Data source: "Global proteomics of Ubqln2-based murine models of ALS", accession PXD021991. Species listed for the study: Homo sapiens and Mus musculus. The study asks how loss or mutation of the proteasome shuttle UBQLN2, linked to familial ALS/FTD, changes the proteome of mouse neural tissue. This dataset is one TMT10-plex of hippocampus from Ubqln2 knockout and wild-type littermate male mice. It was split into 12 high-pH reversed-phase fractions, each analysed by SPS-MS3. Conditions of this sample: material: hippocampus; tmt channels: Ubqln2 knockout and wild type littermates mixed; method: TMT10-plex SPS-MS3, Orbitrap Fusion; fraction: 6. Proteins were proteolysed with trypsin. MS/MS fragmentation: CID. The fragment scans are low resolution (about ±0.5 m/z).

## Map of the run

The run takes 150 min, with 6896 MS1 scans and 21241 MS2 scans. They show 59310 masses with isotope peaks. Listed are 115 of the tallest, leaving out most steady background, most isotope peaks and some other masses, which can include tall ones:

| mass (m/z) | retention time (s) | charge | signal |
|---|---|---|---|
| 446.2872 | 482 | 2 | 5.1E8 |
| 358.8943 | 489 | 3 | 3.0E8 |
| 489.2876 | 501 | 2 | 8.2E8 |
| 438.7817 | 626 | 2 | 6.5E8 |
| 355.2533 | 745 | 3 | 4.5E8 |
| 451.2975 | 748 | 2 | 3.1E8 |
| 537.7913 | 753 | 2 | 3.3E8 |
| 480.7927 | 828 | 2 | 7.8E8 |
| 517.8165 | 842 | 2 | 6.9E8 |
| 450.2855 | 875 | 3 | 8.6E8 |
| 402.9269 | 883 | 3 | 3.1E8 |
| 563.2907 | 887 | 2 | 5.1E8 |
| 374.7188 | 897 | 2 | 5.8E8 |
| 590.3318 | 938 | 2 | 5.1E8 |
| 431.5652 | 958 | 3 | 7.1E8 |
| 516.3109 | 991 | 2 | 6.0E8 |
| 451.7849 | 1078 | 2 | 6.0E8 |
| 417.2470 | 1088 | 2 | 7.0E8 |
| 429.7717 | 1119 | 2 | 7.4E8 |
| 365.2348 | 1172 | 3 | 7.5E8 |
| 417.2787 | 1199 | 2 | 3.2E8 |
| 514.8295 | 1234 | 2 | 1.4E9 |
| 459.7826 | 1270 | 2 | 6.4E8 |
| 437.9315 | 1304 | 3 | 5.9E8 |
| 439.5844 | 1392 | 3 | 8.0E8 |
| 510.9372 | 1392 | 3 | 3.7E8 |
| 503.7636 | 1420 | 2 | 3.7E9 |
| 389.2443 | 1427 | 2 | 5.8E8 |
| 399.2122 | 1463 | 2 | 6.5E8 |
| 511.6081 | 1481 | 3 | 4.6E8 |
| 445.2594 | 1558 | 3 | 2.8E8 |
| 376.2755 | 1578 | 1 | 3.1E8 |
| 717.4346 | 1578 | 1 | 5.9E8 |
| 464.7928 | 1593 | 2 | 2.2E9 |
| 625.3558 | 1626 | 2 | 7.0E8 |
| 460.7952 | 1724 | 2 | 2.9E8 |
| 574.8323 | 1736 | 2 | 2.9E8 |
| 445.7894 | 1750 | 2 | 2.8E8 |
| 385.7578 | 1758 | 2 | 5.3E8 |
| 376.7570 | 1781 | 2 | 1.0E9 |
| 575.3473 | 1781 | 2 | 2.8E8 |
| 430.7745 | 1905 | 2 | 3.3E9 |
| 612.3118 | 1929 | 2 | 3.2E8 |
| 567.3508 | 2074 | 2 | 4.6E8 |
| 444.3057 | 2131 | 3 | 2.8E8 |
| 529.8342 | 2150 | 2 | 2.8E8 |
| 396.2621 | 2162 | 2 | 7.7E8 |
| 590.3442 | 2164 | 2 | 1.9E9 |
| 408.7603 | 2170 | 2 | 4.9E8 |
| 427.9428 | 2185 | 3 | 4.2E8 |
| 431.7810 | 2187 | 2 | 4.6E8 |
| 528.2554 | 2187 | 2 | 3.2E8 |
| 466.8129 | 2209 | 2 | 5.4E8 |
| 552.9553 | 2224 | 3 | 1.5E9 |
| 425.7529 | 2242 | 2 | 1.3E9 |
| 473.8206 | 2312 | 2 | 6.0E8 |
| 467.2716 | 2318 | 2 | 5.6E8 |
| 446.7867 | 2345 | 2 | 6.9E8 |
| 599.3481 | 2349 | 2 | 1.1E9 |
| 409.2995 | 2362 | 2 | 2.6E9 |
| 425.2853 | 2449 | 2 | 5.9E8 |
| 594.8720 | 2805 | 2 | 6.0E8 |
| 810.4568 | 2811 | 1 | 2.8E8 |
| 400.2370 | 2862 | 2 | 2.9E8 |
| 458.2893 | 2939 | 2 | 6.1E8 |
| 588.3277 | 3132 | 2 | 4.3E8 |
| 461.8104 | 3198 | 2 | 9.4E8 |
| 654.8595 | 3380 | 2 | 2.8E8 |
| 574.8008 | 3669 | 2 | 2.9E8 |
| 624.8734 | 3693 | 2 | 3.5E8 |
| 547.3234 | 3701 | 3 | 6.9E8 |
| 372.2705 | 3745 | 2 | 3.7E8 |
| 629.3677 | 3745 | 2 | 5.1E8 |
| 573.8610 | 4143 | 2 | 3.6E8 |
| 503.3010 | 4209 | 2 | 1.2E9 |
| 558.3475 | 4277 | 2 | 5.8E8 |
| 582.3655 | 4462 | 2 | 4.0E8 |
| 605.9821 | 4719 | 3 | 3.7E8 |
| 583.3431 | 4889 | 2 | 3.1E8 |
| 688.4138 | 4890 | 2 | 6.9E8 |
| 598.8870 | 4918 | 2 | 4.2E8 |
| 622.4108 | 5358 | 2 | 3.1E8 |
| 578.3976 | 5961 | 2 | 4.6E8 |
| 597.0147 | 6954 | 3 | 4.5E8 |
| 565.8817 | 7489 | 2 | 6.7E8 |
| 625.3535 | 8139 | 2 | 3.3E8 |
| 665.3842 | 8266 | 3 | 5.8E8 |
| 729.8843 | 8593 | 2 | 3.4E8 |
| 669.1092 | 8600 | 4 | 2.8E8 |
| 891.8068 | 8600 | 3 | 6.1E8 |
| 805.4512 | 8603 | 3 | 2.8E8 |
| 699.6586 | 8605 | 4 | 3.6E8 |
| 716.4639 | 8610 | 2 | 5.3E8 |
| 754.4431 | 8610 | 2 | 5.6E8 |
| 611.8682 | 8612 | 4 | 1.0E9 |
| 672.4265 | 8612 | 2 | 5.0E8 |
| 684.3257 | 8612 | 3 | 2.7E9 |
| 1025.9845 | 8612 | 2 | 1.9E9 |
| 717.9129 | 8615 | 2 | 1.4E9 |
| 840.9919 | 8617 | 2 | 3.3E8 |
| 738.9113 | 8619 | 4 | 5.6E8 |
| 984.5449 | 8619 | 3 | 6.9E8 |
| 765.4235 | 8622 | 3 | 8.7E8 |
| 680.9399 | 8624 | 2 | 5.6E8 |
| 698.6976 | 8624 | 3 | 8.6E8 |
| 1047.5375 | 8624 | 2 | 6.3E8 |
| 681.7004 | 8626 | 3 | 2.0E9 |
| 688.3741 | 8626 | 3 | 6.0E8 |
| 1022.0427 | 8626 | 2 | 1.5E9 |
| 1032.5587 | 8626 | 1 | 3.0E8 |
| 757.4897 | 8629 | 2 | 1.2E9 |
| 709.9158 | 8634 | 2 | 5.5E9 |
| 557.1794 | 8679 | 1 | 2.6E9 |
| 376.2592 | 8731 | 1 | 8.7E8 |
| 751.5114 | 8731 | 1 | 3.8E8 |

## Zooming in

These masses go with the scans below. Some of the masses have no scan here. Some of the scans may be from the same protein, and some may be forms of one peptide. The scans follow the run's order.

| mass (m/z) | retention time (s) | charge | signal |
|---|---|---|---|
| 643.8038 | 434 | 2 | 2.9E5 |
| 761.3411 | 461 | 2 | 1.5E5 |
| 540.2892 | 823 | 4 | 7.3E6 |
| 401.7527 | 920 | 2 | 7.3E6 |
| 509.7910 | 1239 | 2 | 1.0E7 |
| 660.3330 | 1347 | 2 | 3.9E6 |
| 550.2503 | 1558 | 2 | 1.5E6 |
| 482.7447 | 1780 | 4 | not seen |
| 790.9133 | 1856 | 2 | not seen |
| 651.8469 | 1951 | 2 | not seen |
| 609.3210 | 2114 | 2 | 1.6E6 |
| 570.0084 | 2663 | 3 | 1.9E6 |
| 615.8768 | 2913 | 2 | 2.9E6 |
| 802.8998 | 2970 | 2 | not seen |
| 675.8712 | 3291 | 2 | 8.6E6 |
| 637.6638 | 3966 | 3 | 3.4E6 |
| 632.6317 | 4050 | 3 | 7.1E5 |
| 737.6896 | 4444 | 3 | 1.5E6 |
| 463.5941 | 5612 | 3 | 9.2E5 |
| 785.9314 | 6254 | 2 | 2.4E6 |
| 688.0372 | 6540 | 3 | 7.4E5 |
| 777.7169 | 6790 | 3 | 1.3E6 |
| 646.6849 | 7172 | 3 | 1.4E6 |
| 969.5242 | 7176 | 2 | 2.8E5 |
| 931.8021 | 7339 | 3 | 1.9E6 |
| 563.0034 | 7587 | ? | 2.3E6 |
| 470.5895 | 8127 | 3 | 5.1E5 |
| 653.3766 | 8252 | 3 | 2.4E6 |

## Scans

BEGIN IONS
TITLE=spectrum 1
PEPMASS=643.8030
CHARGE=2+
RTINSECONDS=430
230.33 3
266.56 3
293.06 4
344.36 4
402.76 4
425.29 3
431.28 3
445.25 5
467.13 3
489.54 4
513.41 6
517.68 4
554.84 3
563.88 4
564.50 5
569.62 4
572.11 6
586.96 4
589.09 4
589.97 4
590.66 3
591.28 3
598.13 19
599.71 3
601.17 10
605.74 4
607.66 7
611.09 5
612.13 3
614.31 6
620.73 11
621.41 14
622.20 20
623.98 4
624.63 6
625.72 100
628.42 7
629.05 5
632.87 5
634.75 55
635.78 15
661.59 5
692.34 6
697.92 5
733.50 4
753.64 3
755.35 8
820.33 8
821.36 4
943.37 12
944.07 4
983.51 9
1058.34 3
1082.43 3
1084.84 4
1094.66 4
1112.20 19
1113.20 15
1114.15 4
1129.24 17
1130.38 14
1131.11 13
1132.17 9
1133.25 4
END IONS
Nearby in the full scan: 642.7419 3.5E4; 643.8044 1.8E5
Peak labels: p-H2O++ at 634.75, y7 at 943.37, b6 at 983.51, b5 at 820.33, y5 at 755.35, b4 at 692.34, b5 iso1 at 821.36, y3 at 467.13, b2 at 431.28
Likeliest peptide: (+229.16)-NSTC(+57.02)QYER (0.98)
Protein: GRIP and coiled-coil domain-containing protein 2 (Gcc2, Q8CHG3)

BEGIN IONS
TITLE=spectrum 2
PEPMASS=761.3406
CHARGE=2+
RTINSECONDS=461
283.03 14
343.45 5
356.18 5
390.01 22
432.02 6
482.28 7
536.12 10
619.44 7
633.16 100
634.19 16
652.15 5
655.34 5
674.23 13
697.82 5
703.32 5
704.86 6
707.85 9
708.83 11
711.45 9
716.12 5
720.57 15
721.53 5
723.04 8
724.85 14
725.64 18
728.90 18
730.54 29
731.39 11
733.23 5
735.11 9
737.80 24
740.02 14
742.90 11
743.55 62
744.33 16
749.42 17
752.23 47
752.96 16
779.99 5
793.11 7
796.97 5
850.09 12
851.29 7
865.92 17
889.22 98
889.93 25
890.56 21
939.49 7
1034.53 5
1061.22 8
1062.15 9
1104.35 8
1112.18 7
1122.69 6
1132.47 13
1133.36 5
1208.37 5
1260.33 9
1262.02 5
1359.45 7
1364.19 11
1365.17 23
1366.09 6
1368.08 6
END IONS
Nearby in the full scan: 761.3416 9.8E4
Peak labels: b4 at 633.16, y9 at 889.22, p-H2O++ at 752.23, y3 or b1 at 390.01, b4 iso1 at 634.19, y12 or b10 at 1132.47, b6 at 850.09, b11 at 1260.33, y11 or b9 at 1061.22, a10 at 1104.35, b6 iso1 at 851.29, b5 at 793.11
Likeliest peptide: (+229.16)-C(+57.02)AGDC(+57.02)GPGGAQSR (0.99)
Protein: Thrombospondin type-1 domain-containing protein 7B (Thsd7b, Q6P4U0)

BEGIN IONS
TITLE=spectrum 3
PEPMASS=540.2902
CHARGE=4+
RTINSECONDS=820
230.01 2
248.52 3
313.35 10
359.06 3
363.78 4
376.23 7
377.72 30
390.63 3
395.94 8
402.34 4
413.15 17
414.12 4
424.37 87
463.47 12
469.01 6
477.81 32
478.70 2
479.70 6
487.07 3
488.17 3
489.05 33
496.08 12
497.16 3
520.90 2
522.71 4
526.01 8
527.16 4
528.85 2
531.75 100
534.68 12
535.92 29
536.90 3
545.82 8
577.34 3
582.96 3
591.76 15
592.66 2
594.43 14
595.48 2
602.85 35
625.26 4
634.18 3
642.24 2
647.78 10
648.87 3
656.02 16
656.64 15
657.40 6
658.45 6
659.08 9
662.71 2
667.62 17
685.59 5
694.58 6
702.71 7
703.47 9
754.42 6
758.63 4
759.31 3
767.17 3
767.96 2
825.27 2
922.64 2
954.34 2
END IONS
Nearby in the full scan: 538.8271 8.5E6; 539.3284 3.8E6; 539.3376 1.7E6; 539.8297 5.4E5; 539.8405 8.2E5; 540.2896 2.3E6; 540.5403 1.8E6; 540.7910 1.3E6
Peak labels: y4++ at 424.37, y7++ at 602.85, y5++ at 489.05, b6++ at 477.81, b4++ at 377.72, p-H2O++++ at 535.92, b5++ at 413.15, y8++ at 667.62, b8++ at 591.76, b9++ at 656.64, b7++ at 534.68, b2 at 496.08, b3++ at 313.35, b9-NH3++ or b9-H2O++ at 647.78, b7-H2O++ at 526.01, y3++ at 395.94, y6++ at 545.82, y1 at 376.23, b4 at 754.42, b3 at 625.26, b2 iso1 at 497.16, b6 at 954.34, b5 at 825.27
Likeliest peptide: (+229.16)-EHEEAENNEGGK(+229.16)K(+229.16) (0.99)
Protein: Solute carrier family 12 member 5 (Slc12a5, Q91V14)

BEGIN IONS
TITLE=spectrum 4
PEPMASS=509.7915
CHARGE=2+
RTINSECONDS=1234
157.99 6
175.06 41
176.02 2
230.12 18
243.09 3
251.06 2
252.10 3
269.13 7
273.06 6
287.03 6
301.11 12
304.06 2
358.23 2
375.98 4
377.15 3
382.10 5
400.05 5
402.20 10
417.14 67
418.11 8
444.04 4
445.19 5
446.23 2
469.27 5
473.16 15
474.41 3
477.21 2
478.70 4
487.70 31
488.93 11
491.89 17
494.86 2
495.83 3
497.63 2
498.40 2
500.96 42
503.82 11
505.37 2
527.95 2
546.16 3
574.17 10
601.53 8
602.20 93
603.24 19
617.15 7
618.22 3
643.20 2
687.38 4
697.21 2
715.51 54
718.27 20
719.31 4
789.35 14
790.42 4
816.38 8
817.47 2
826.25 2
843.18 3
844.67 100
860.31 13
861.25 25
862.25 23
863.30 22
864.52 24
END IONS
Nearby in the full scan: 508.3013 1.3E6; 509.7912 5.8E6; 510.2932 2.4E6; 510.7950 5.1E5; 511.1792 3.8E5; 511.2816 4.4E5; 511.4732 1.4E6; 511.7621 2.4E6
Peak labels: b4 at 602.20, y3 at 417.14, b5 at 715.51, p-H2O++ at 500.96, y1 at 175.06, y6 at 718.27, b4 iso1 at 603.24, b3 at 473.16, b1 at 301.11, b2 at 402.20, y3 iso1 at 418.11, a6 at 816.38, y5 at 617.15, y1-NH3 at 157.99, a1 at 273.06, y2-NH3 at 287.03, y3-NH3 at 400.05, a3 at 445.19, a5 at 687.38, y6 iso1 at 719.31, y5 iso1 at 618.22, y4 at 546.16, y2 at 304.06
Likeliest peptide: (+229.16)-ATAELER (0.99)
Protein: Pleckstrin homology domain containing, family A member 5 (Plekha5, E9Q6H8)

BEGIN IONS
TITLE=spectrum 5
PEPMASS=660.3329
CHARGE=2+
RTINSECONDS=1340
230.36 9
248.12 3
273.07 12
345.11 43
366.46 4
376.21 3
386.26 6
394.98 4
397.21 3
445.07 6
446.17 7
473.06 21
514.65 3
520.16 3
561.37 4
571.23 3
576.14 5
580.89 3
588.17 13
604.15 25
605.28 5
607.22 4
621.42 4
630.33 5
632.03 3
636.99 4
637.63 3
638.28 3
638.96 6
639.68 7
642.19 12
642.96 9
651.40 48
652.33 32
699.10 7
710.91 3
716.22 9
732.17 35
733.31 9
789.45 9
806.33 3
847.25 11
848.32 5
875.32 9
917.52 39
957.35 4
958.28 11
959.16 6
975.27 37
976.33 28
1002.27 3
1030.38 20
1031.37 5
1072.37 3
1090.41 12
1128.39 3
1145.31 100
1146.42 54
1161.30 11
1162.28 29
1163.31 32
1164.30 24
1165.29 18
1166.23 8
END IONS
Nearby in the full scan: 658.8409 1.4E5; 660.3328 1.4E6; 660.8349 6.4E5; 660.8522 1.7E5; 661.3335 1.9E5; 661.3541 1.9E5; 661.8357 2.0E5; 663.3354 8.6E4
Peak labels: b8 at 1145.31, b8 iso1 at 1146.42, p-H2O++ at 651.40, b1 at 345.11, y8 at 975.27, b4 at 732.17, y8 iso1 at 976.33, b3 at 604.15, b2 at 473.06, b7 at 1030.38, y5 at 588.17, y2-NH3 at 273.07, y7 at 847.25, y8-NH3 at 958.28, y6 at 716.22, b4 iso1 at 733.31, a2 at 445.07, y8-NH3 iso1 at 959.16, b7 iso1 at 1031.37, a3 at 576.14, b3 iso1 at 605.28, y7 iso1 at 848.32, y8-H2O at 957.35, y5-NH3 at 571.23, b8-NH3 at 1128.39
Likeliest peptide: (+229.16)-DQMQGQLDR (0.99)
Protein: Pleckstrin homology domain containing, family A member 5 (Plekha5, E9Q6H8)

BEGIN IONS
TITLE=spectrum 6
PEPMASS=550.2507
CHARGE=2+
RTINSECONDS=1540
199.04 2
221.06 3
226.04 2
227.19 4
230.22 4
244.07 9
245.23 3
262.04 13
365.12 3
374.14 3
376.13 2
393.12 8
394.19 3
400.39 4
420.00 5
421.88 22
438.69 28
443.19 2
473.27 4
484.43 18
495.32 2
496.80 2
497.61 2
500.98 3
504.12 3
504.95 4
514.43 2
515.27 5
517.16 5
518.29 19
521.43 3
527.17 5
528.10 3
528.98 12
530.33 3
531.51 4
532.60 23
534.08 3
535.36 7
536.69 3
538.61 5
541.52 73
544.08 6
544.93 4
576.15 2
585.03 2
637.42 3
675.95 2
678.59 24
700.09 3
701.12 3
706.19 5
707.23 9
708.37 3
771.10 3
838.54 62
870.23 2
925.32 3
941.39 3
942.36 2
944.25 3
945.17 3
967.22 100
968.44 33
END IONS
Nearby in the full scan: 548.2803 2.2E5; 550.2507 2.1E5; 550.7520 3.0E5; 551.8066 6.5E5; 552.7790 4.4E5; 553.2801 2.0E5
Peak labels: b6 at 967.22, p-H2O++ at 541.52, b5 at 838.54, b4 at 678.59, y3 at 421.88, y2 at 262.04, y2-H2O at 244.07, b3 at 515.27, b2 at 400.39
Likeliest peptide: (+229.16)-VADYC(+57.02)EN (0.99)
Protein: Abl interactor 1 (Abi1, Q8CBW3) (or a close relative)

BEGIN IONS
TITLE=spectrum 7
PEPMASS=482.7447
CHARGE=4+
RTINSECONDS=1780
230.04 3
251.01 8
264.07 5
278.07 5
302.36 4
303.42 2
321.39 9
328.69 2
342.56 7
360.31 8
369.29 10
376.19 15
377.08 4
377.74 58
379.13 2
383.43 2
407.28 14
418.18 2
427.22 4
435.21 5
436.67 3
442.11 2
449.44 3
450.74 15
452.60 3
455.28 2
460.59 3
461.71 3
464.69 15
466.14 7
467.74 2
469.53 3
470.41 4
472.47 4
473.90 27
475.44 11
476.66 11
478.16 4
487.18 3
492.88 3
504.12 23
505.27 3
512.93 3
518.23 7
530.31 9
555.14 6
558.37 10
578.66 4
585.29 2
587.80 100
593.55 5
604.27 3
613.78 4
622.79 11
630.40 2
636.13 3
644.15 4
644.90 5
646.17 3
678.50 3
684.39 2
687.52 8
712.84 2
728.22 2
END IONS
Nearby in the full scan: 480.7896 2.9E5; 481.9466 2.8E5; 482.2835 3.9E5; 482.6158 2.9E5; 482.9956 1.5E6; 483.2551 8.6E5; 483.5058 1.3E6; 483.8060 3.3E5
Peak labels: b8++ at 587.80, y4++ at 377.74, y2 at 504.12, y1 at 376.19, b5++ at 407.28, b10+++ at 475.44, y8++ at 622.79, y7++ at 558.37, y3++ at 321.39, b7++ at 530.31, b3 at 555.14, y1 iso1 at 377.08, y2 iso1 at 505.27, b2 at 418.18
Likeliest peptide: (+229.16)-TSHEEMDDLHQK(+229.16) (0.99)
Protein: GRIP and coiled-coil domain-containing protein 2 (Gcc2, Q8CHG3)

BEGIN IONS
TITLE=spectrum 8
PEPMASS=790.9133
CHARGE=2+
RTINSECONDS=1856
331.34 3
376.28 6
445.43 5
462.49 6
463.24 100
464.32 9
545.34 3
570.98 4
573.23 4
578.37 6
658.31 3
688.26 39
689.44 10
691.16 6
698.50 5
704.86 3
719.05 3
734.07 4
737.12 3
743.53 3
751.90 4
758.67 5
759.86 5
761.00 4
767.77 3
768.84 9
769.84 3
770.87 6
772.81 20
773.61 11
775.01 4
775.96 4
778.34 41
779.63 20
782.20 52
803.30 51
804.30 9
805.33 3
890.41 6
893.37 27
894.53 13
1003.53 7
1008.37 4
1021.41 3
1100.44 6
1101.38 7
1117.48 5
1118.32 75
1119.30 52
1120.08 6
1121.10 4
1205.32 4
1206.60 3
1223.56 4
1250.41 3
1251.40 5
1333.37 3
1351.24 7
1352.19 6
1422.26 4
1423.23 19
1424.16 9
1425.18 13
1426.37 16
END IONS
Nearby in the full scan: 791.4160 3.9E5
Peak labels: y2 at 463.24, b8 at 1118.32, b8 iso1 at 1119.30, p-H2O++ at 782.20, b5 at 803.30, y5 at 778.34, b4 at 688.26, y6 at 893.37, y6 iso1 at 894.53, b4 iso1 at 689.44, y2 iso1 at 464.32, b5 iso1 at 804.30, b7 at 1003.53, b8-NH3 at 1101.38, y3 at 578.37, b6 at 890.41, y1 at 376.28, b8-H2O at 1100.44, y7 at 1008.37, b3 at 573.23, b9 at 1205.32, a3 at 545.34
Likeliest peptide: (+229.16)-TNQDDSLDSK(+229.16) (0.99)
Protein: Protein sel-1 homolog 1 (Sel1l, Q9Z2G6)

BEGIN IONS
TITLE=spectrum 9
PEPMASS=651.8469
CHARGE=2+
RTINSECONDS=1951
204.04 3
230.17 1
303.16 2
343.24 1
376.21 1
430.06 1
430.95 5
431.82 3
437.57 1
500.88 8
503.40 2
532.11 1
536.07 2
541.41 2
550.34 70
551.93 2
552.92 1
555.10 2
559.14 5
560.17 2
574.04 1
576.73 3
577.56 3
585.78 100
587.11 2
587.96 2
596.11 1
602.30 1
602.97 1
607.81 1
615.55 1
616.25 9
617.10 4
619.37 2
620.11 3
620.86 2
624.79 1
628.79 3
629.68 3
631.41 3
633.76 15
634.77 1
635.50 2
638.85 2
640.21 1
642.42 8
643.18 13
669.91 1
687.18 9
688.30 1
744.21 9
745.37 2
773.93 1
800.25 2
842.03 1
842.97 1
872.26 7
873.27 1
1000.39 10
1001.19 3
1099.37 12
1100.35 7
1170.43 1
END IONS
Peak labels: b8 at 1099.37, b7 at 1000.39, b4 at 616.25, b5 at 744.21, y6 at 687.18, p-H2O++ at 642.42, b6 at 872.26, b8 iso1 at 1100.35, y5 at 559.14, y4 at 430.95, b4 iso1 at 617.10, y2 at 204.04, y3 at 303.16, y7 at 800.25, y5 iso1 at 560.17, b5 iso1 at 745.37, b6 iso1 at 873.27, y6 iso1 at 688.30
Likeliest peptide: (+229.16)-DSAIQQQVAN (0.99)
Protein: Cytoplasmic dynein 1 heavy chain 1 (Dync1h1, Q9JHU4)

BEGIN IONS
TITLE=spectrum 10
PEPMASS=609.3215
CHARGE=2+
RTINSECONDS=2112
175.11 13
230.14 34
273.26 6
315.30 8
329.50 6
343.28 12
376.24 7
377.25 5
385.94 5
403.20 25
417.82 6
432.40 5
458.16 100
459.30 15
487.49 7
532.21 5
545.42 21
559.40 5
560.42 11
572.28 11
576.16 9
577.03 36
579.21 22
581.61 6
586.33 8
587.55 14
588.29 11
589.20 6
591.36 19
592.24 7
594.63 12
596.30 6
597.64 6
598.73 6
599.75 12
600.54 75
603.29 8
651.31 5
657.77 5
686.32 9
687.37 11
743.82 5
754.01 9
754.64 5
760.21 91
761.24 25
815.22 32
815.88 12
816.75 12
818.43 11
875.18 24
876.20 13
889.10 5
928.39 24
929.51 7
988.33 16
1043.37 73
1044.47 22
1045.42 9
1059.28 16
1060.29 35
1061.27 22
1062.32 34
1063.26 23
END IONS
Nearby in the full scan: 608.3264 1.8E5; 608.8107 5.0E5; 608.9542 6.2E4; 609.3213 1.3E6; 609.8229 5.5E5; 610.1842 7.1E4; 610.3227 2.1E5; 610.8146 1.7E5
Peak labels: b2 at 458.16, y7 at 760.21, p-H2O++ at 600.54, b8 at 1043.37, b6 at 815.22, y3 at 403.20, y7 iso1 at 761.24, b7 at 928.39, y8 at 875.18, b8 iso1 at 1044.47, b2 iso1 at 459.30, y8 iso1 at 876.20, y1 at 175.11, b1 at 343.28, b4 at 572.28, b5 at 686.32, b7 iso1 at 929.51, y4 at 532.21, y3-NH3 at 385.94
Likeliest peptide: (+229.16)-IDGGNELDR (0.99)
Protein: Lipopolysaccharide-responsive and beige-like anchor protein (Lrba, Q9ESE1)

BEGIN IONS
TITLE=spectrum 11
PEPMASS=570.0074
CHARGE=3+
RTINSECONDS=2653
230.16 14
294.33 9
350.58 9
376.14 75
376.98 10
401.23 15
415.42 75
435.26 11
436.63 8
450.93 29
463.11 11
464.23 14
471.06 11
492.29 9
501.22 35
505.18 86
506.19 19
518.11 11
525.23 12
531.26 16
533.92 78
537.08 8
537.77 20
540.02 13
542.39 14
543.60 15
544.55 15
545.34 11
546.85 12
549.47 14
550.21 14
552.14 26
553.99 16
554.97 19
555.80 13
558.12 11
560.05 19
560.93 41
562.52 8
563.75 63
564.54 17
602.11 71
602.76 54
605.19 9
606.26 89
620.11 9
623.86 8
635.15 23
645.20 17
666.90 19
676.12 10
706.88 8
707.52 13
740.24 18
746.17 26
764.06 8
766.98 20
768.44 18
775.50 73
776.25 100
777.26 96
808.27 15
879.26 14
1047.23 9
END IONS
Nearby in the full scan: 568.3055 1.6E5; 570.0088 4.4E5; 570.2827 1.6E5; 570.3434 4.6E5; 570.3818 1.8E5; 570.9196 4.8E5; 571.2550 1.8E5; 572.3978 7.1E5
Peak labels: y2 at 505.18, y1 at 376.14, b3++ at 415.42, b7++ at 602.11, b5++ at 501.22, b4++ at 450.93, b8++ at 666.90, y2 iso1 at 506.19, y5 at 808.27, y6 at 879.26, y4 at 707.52, y1 iso1 at 376.98, b1++ at 294.33
Likeliest peptide: (+229.16)-K(+229.16)LEATSDEK(+229.16) (0.99)
Protein: GRIP and coiled-coil domain-containing protein 2 (Gcc2, Q8CHG3)

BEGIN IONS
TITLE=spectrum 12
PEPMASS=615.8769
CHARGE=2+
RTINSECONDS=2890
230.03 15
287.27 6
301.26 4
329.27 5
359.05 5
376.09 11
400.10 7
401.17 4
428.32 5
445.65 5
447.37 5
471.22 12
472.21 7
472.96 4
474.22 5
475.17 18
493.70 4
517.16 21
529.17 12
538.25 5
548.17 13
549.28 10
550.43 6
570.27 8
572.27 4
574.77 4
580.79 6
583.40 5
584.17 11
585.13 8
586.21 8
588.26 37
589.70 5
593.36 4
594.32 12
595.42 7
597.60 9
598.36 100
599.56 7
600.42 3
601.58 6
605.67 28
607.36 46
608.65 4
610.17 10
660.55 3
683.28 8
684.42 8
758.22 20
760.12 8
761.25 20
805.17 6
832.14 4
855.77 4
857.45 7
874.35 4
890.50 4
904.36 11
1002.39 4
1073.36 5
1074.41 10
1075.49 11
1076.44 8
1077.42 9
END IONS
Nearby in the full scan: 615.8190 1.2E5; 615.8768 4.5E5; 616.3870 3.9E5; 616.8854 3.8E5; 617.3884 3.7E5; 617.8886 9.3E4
Peak labels: y3 at 548.17, b3 at 471.22, y1 at 376.09, y5 at 760.12, b5 at 683.28, b2 at 400.10, y1-NH3 at 359.05
Likeliest peptide: (+229.16)-GLAPDTAK(+229.16) (0.90)
Protein: SAM and SH3 domain-containing protein 1 (Sash1, P59808)

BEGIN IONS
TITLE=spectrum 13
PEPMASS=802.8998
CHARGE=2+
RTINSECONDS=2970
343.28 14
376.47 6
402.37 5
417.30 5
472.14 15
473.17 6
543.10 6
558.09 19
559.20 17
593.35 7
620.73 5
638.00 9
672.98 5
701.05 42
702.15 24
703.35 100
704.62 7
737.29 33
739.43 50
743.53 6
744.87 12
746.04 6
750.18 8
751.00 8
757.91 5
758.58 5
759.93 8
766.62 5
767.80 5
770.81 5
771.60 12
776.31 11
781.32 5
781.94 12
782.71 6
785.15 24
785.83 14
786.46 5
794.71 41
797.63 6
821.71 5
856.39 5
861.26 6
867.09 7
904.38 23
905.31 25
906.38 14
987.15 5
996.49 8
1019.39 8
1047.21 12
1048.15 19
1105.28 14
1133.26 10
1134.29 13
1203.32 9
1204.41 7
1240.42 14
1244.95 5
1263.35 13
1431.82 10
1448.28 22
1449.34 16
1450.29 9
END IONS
Peak labels: b5 at 701.05, p-NH3++ at 794.71, b5 iso1 at 702.15, y8 at 904.38, y5 or a4 at 558.09, b2 at 472.14, b1 at 343.28, b8 at 1047.21, y11 at 1133.26, b10 at 1203.32, b10 iso1 at 1204.41, b2 iso1 at 473.17, b6 at 861.26
Likeliest peptide: (+229.16)-LEGGDC(+57.02)GEGVQVR (0.99)
Protein: Thrombospondin type-1 domain-containing protein 7B (Thsd7b, Q6P4U0)

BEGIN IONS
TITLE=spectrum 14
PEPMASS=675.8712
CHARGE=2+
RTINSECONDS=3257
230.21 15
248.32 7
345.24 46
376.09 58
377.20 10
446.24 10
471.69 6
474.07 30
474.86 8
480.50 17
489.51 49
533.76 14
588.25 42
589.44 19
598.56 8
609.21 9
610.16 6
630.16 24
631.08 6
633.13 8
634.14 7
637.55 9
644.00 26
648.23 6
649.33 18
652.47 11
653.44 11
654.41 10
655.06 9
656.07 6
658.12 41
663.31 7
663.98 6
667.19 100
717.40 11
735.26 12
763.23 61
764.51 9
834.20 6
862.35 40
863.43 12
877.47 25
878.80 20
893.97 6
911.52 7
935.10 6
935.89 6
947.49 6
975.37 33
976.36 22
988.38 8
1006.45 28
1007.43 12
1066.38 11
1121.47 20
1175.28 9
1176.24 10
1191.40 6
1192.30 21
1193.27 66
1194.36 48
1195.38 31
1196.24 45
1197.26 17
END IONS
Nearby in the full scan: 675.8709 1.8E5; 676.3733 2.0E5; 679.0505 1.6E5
Peak labels: p-H2O++ at 667.19, b4 at 763.23, y1 at 376.09, y2 at 489.51, b1 at 345.24, y3 at 588.25, b5 at 862.35, b6 at 975.37, b2 at 474.07, y6 at 1006.45, y5 at 877.47, b6 iso1 at 976.36, y3 iso1 at 589.44, y6 iso1 at 1007.43, a4 at 735.26, b5 iso1 at 863.43, y4 at 717.40, y1 iso1 at 377.20, a2 at 446.24, y6-H2O at 988.38, a5 at 834.20, a6 at 947.49
Likeliest peptide: (+229.16)-DEC(+57.02)EVLK(+229.16) (0.99)
Protein: AP-3 complex subunit delta-1 (Ap3d1, O54774)

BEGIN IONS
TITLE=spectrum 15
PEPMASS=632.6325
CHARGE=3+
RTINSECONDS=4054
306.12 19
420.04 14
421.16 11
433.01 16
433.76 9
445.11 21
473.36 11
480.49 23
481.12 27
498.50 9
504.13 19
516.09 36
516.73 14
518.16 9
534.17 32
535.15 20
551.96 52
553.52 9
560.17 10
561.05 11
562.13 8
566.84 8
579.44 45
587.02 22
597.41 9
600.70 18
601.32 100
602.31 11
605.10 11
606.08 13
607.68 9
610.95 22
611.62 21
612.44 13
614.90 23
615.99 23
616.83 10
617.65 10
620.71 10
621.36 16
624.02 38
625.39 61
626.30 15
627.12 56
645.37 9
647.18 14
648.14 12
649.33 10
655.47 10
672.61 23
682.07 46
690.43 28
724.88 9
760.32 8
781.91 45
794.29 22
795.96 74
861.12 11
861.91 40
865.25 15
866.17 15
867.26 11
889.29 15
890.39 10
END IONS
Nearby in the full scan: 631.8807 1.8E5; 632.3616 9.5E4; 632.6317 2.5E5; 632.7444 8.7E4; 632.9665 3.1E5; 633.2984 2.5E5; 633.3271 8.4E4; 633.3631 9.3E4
Peak labels: b14++ at 795.96, b11++ at 625.39, b10++ at 551.96, b12++ at 682.07, b9++ or y4-H2O at 516.09, y4 at 534.17, y6 at 794.29, y2 at 306.12, y9++ at 504.13, y7 at 865.25, b7 at 889.29, y5 at 647.18, y3 at 420.04, b7 iso1 at 890.39, y11++ at 597.41, b6 at 760.32
Likeliest peptide: (+229.16)-AEDASGEAAAM(+15.99)LNNMR (0.99)
Protein: Solute carrier family 12 member 5 (Slc12a5, Q91V14)

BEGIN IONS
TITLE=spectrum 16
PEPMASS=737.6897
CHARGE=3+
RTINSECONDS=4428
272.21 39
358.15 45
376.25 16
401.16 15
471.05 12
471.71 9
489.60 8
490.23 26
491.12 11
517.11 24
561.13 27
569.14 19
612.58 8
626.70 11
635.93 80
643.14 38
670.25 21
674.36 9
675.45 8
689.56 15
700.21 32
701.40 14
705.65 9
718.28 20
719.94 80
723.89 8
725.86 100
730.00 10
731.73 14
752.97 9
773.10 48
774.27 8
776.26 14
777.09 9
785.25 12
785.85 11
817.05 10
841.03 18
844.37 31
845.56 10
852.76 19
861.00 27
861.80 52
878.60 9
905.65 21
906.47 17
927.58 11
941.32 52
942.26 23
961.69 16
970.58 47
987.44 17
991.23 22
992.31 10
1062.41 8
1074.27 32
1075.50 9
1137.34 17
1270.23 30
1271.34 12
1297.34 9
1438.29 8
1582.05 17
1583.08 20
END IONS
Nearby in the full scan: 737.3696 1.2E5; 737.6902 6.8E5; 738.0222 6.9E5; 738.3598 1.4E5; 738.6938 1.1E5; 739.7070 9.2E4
Peak labels: y11++ at 635.93, b13++ at 719.94, b8 at 941.32, y6 at 773.10, b17++ at 970.58, b1 at 358.15, y2 at 272.21, b4 at 643.14, b5 at 700.21, y9 at 1074.27, b8 iso1 at 942.26, b16++ at 905.65, b12++ or y12-H2O++ at 670.25, b10++ at 569.14, y8 at 987.44, b10 at 1137.34, y3 at 401.16, b5 iso1 at 701.40, p-H2O+++ at 731.73, y15++ at 785.25, y18++ at 927.58, y11-H2O++ at 626.70, y17++ at 878.60, b11++ at 612.58, y6 iso1 at 774.27
Likeliest peptide: (+229.16)-QPGMGPGSPVSDVDQEEPR (0.99)
Protein: Phospholipid phosphatase-related protein type 3 (Plppr3, Q7TPB0)

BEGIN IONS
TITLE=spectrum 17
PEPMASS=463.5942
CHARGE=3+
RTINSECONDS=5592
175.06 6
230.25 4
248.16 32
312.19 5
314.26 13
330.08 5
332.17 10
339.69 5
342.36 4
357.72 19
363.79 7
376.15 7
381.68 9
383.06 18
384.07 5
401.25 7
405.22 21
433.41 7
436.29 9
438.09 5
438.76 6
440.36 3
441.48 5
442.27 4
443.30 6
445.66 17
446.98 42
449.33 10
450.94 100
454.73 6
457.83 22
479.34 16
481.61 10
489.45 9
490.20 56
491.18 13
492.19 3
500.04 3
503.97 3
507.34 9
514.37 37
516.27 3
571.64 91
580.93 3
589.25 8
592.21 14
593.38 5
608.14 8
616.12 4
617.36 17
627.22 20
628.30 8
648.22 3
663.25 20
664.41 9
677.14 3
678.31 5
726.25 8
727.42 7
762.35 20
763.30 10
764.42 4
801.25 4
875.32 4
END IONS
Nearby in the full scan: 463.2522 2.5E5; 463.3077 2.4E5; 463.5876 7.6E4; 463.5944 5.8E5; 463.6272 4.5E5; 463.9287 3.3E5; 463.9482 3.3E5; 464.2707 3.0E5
Peak labels: p-H2O+++ at 457.83, y5 at 627.22, b5 at 762.35, b4 at 663.25, y3 at 383.06, b3 at 592.21, y5++ at 314.26, b5 iso1 at 763.30, b5++ at 381.68, b4 iso1 at 664.41, y6 at 726.25, y5 iso1 at 628.30, b9++ at 608.14, y6++ at 363.79, y1 at 175.06, b3 iso1 at 593.38, y2 at 312.19, y3 iso1 at 384.07
Likeliest peptide: (+229.16)-TNFAVLMAHR (0.99)
Protein: Adhesion G protein-coupled receptor L1 (Adgrl1, Q80TR1)

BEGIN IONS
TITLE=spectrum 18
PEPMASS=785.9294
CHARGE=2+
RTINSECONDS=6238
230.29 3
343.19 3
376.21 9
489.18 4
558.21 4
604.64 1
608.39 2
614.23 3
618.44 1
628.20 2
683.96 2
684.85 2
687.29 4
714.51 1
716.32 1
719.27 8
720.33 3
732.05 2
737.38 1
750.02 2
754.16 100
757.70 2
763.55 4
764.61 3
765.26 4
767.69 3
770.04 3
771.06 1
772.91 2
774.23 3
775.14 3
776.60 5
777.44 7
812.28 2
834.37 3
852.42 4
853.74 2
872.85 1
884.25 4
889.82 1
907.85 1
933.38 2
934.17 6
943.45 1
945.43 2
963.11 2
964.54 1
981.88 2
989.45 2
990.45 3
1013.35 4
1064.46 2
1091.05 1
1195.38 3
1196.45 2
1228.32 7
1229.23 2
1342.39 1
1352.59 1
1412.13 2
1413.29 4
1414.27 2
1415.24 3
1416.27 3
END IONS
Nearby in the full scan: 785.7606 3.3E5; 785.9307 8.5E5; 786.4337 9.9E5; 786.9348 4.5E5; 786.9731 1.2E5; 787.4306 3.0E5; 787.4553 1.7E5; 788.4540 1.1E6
Peak labels: y1 at 376.21, y4-H2O at 719.27, y8 at 1228.32, b4 at 687.29, y5 at 884.25, y6 at 1013.35, b3 at 558.21, y2-H2O at 489.18, b8 at 1195.38, b1 at 343.19, b5 at 834.37, b8 iso1 at 1196.45, y8 iso1 at 1229.23, y3 at 608.39, b7 at 1064.46
Likeliest peptide: (+229.16)-ISQEFETMK(+229.16) (0.99)
Protein: GRIP and coiled-coil domain-containing protein 2 (Gcc2, Q8CHG3)

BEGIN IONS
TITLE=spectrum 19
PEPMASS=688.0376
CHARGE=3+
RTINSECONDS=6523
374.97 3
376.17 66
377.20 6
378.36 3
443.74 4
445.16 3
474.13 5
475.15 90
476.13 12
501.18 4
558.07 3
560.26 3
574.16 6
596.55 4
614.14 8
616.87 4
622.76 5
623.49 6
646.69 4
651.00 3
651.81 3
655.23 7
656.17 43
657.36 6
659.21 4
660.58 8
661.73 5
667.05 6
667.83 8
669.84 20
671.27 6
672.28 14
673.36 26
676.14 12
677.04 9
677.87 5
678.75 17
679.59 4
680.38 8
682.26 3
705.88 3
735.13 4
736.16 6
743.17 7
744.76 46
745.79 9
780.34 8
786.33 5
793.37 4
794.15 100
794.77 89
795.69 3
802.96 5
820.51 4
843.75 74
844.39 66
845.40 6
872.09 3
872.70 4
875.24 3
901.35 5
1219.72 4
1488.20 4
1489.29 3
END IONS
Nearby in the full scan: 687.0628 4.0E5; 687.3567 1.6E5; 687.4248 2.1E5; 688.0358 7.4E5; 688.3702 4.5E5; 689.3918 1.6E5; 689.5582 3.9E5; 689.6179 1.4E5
Peak labels: b12++ at 794.15, y2 at 475.15, b13++ at 843.75, y1 at 376.17, b11++ at 744.76, b10-H2O++ or b10-NH3++ at 678.75, y4-NH3 at 672.28, y2 iso1 at 476.13, y9++ at 660.58, b4 at 614.14, b5 at 743.17, y4-H2O at 671.27, y1 iso1 at 377.20, y3 at 574.16, y6++ at 474.13, b9++ at 622.76, b3 at 501.18, b8++ at 558.07
Likeliest peptide: (+229.16)-ASILEENEEEDVVK(+229.16) (0.99)
Protein: GRIP and coiled-coil domain-containing protein 2 (Gcc2, Q8CHG3)

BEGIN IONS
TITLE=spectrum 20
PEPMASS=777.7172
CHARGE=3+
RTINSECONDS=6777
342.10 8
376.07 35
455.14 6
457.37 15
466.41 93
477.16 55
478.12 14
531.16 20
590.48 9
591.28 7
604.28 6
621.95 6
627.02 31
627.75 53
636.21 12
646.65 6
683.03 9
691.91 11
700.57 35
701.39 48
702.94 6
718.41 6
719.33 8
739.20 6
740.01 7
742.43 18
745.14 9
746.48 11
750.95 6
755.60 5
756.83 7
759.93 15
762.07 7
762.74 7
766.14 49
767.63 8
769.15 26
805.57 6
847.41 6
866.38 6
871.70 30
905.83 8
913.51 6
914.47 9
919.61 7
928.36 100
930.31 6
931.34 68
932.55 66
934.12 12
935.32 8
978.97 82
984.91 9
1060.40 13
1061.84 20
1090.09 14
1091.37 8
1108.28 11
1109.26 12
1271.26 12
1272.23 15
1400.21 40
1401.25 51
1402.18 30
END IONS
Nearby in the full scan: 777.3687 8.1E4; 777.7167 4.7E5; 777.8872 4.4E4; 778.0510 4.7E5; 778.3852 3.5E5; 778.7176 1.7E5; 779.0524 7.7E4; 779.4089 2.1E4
Peak labels: b14++ at 928.36, y6++ at 466.41, y6 at 931.34, y2 at 477.16, b10 at 1400.21, y1 at 376.07, b10++ at 700.57, b13++ at 871.70, y2 iso1 at 478.12, y7 at 1060.40, b9 at 1271.26, b6 at 934.12, b9++ at 636.21, b8 at 1108.28, b10-H2O++ at 691.91, y6-NH3 at 914.47, y3 at 590.48, y4 at 719.33, y9-H2O++ at 646.65, b4 at 718.41
Likeliest peptide: (+229.16)-MLEDSESSYEPDELTK(+229.16) (0.99)
Protein: Neogenin (Neo1, P97798)

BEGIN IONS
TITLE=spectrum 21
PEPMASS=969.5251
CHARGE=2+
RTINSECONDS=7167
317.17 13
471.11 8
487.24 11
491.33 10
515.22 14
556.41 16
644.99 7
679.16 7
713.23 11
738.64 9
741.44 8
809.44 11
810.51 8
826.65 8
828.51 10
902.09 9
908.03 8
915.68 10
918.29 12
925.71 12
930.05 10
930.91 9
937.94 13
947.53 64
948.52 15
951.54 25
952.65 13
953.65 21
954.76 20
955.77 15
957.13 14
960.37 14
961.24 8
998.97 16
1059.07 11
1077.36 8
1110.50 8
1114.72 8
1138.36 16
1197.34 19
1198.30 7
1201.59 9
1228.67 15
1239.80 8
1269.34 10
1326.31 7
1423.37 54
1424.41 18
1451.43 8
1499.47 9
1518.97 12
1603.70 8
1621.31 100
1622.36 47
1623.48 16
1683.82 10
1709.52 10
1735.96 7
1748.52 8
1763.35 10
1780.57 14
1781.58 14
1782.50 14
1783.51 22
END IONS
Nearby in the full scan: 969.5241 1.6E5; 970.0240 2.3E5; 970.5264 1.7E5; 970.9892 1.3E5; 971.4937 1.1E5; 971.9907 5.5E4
Peak labels: y13 at 1423.37, y11 at 1197.34, y13 iso1 at 1424.41, b3 at 515.22, p-H2O++ at 960.37, b1 at 317.17, a5 at 713.23, y7 at 809.44, a3 at 487.24, b11-H2O at 1269.34, y10 at 1110.50, y4-NH3 at 471.11, y11 iso1 at 1198.30, y12 at 1326.31
Likeliest peptide: (+229.16)-SPTPESSTIASYVTLR (0.99)
Protein: Pleckstrin homology domain containing, family A member 5 (Plekha5, E9Q6H8)

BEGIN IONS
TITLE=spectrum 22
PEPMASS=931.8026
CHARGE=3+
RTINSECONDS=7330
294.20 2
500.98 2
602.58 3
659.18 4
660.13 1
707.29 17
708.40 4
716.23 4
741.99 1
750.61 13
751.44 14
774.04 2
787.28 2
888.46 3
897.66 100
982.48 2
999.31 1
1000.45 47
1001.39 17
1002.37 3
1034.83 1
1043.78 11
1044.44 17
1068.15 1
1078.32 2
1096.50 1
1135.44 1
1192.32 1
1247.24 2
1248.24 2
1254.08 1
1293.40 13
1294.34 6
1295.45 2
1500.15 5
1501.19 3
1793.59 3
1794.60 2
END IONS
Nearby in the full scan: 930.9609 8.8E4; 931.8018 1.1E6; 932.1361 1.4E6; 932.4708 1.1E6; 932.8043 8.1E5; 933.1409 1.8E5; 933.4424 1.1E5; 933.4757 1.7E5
Peak labels: y19++ at 897.66, b8 at 1000.45, b8 iso1 at 1001.39, b5 at 707.29, y22++ at 1044.44, y16++ at 750.61, y7 at 659.18, y8 at 716.23, b5 iso1 at 708.40, y19-H2O++ at 888.46, y19 at 1793.59, y13 at 1247.24, y19 iso1 at 1794.60, b8-H2O at 982.48, y9 at 787.28, y13 iso1 at 1248.24, y7 iso1 at 660.13
Likeliest peptide: (+229.16)-GPPPEPPVPPVPGVSEDEAGGPGSADR (0.90)
Protein: Adhesion G protein-coupled receptor L1 (Adgrl1, Q80TR1)

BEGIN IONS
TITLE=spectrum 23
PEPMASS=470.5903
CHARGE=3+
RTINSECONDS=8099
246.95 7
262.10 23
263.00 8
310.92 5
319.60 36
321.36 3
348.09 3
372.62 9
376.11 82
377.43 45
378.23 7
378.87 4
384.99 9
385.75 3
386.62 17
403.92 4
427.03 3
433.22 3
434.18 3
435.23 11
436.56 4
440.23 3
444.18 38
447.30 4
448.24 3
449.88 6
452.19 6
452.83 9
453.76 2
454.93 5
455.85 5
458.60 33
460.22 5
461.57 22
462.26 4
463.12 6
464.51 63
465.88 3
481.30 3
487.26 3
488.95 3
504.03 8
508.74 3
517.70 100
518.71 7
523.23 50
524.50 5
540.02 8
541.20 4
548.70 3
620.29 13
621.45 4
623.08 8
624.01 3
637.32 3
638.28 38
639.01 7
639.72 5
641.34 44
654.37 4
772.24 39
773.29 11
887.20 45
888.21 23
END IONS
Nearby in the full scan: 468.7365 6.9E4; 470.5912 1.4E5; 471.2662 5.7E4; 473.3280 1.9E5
Peak labels: b6++ at 517.70, y1 at 376.11, p-H2O+++ at 464.51, y2 at 523.23, b5 at 887.20, b3 at 641.34, b4 at 772.24, y3 at 638.28, b5++ at 444.18, y3++ at 319.60, b5 iso1 at 888.21, y2++ at 262.10, b4++ at 386.62, y3-H2O at 620.29, b5-H2O++ at 435.23, b4 iso1 at 773.29, y4++ at 384.99, y3-H2O iso1 at 621.45
Likeliest peptide: (+229.16)-YFTMDFK(+229.16) (0.98)
Protein: Pituitary adenylate cyclase-activating polypeptide type I receptor (Adcyap1r1, P70205)

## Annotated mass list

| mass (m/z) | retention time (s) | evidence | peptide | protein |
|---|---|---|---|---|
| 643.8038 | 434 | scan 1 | (+229.16)-NSTC(+57.02)QYER | Gcc2 |
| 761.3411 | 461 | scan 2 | (+229.16)-C(+57.02)AGDC(+57.02)GPGGAQSR | Thsd7b |
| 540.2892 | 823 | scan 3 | (+229.16)-EHEEAENNEGGK(+229.16)K(+229.16) | Slc12a5 |
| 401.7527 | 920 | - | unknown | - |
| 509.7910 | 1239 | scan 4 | (+229.16)-ATAELER | Plekha5 |
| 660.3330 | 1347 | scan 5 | (+229.16)-DQMQGQLDR | Plekha5 |
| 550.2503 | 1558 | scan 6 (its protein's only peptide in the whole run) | (+229.16)-VADYC(+57.02)EN | Abi1 (or a close relative) (rests on one peptide) |
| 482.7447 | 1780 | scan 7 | (+229.16)-TSHEEMDDLHQK(+229.16) | Gcc2 |
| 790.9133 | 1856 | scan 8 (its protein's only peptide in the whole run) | (+229.16)-TNQDDSLDSK(+229.16) | Sel1l (rests on one peptide) |
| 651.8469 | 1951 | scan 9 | (+229.16)-DSAIQQQVAN | Dync1h1 |
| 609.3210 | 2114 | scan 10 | (+229.16)-IDGGNELDR | Lrba |
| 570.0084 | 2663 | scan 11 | (+229.16)-K(+229.16)LEATSDEK(+229.16) | Gcc2 |
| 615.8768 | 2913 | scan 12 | (+229.16)-GLAPDTAK(+229.16) | Sash1 |
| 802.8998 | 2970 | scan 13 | (+229.16)-LEGGDC(+57.02)GEGVQVR | Thsd7b |
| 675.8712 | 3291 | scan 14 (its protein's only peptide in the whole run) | (+229.16)-DEC(+57.02)EVLK(+229.16) | Ap3d1 (rests on one peptide) |
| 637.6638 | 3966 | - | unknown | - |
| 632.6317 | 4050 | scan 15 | (+229.16)-AEDASGEAAAM(+15.99)LNNMR | Slc12a5 |
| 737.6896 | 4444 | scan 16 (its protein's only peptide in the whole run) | (+229.16)-QPGMGPGSPVSDVDQEEPR | Plppr3 (rests on one peptide) |
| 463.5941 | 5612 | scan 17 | (+229.16)-TNFAVLMAHR | Adgrl1 |
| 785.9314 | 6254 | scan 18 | (+229.16)-ISQEFETMK(+229.16) | Gcc2 |
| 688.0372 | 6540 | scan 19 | (+229.16)-ASILEENEEEDVVK(+229.16) | Gcc2 |
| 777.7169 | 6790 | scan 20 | (+229.16)-MLEDSESSYEPDELTK(+229.16) | Neo1 |
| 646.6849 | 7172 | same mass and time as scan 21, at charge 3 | (+229.16)-SPTPESSTIASYVTLR | Plekha5 |
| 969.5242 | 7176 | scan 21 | (+229.16)-SPTPESSTIASYVTLR | Plekha5 |
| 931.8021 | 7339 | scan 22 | (+229.16)-GPPPEPPVPPVPGVSEDEAGGPGSADR | Adgrl1 |
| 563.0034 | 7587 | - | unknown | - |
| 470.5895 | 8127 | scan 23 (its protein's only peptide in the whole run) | (+229.16)-YFTMDFK(+229.16) | Adcyap1r1 (rests on one peptide) |
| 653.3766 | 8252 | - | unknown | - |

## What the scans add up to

- Scans 1, 7, 11, 18 and 19: 5 peptides of GRIP and coiled-coil domain-containing protein 2 (Gcc2, Q8CHG3). These scans cover residues 203-211, 496-504, 600-611, 759-772 and 1048-1055 of its 1680 residues.
- Scans 2 and 13: 2 peptides of Thrombospondin type-1 domain-containing protein 7B (Thsd7b, Q6P4U0). These scans cover residues 52-64 and 1315-1327 of its 1607 residues.
- Scans 3 and 15: 2 peptides of Solute carrier family 12 member 5 (Slc12a5, Q91V14). These scans cover residues 100-112 and 239-254 of its 1138 residues.
- Scans 4, 5 and 21: 3 peptides of Pleckstrin homology domain containing, family A member 5 (Plekha5, E9Q6H8). These scans cover residues 814-820, 837-845 and 1020-1035 of its 1269 residues.
- Scans 17 and 22: 2 peptides of Adhesion G protein-coupled receptor L1 (Adgrl1, Q80TR1). These scans cover residues 833-842 and 1296-1322 of its 1466 residues.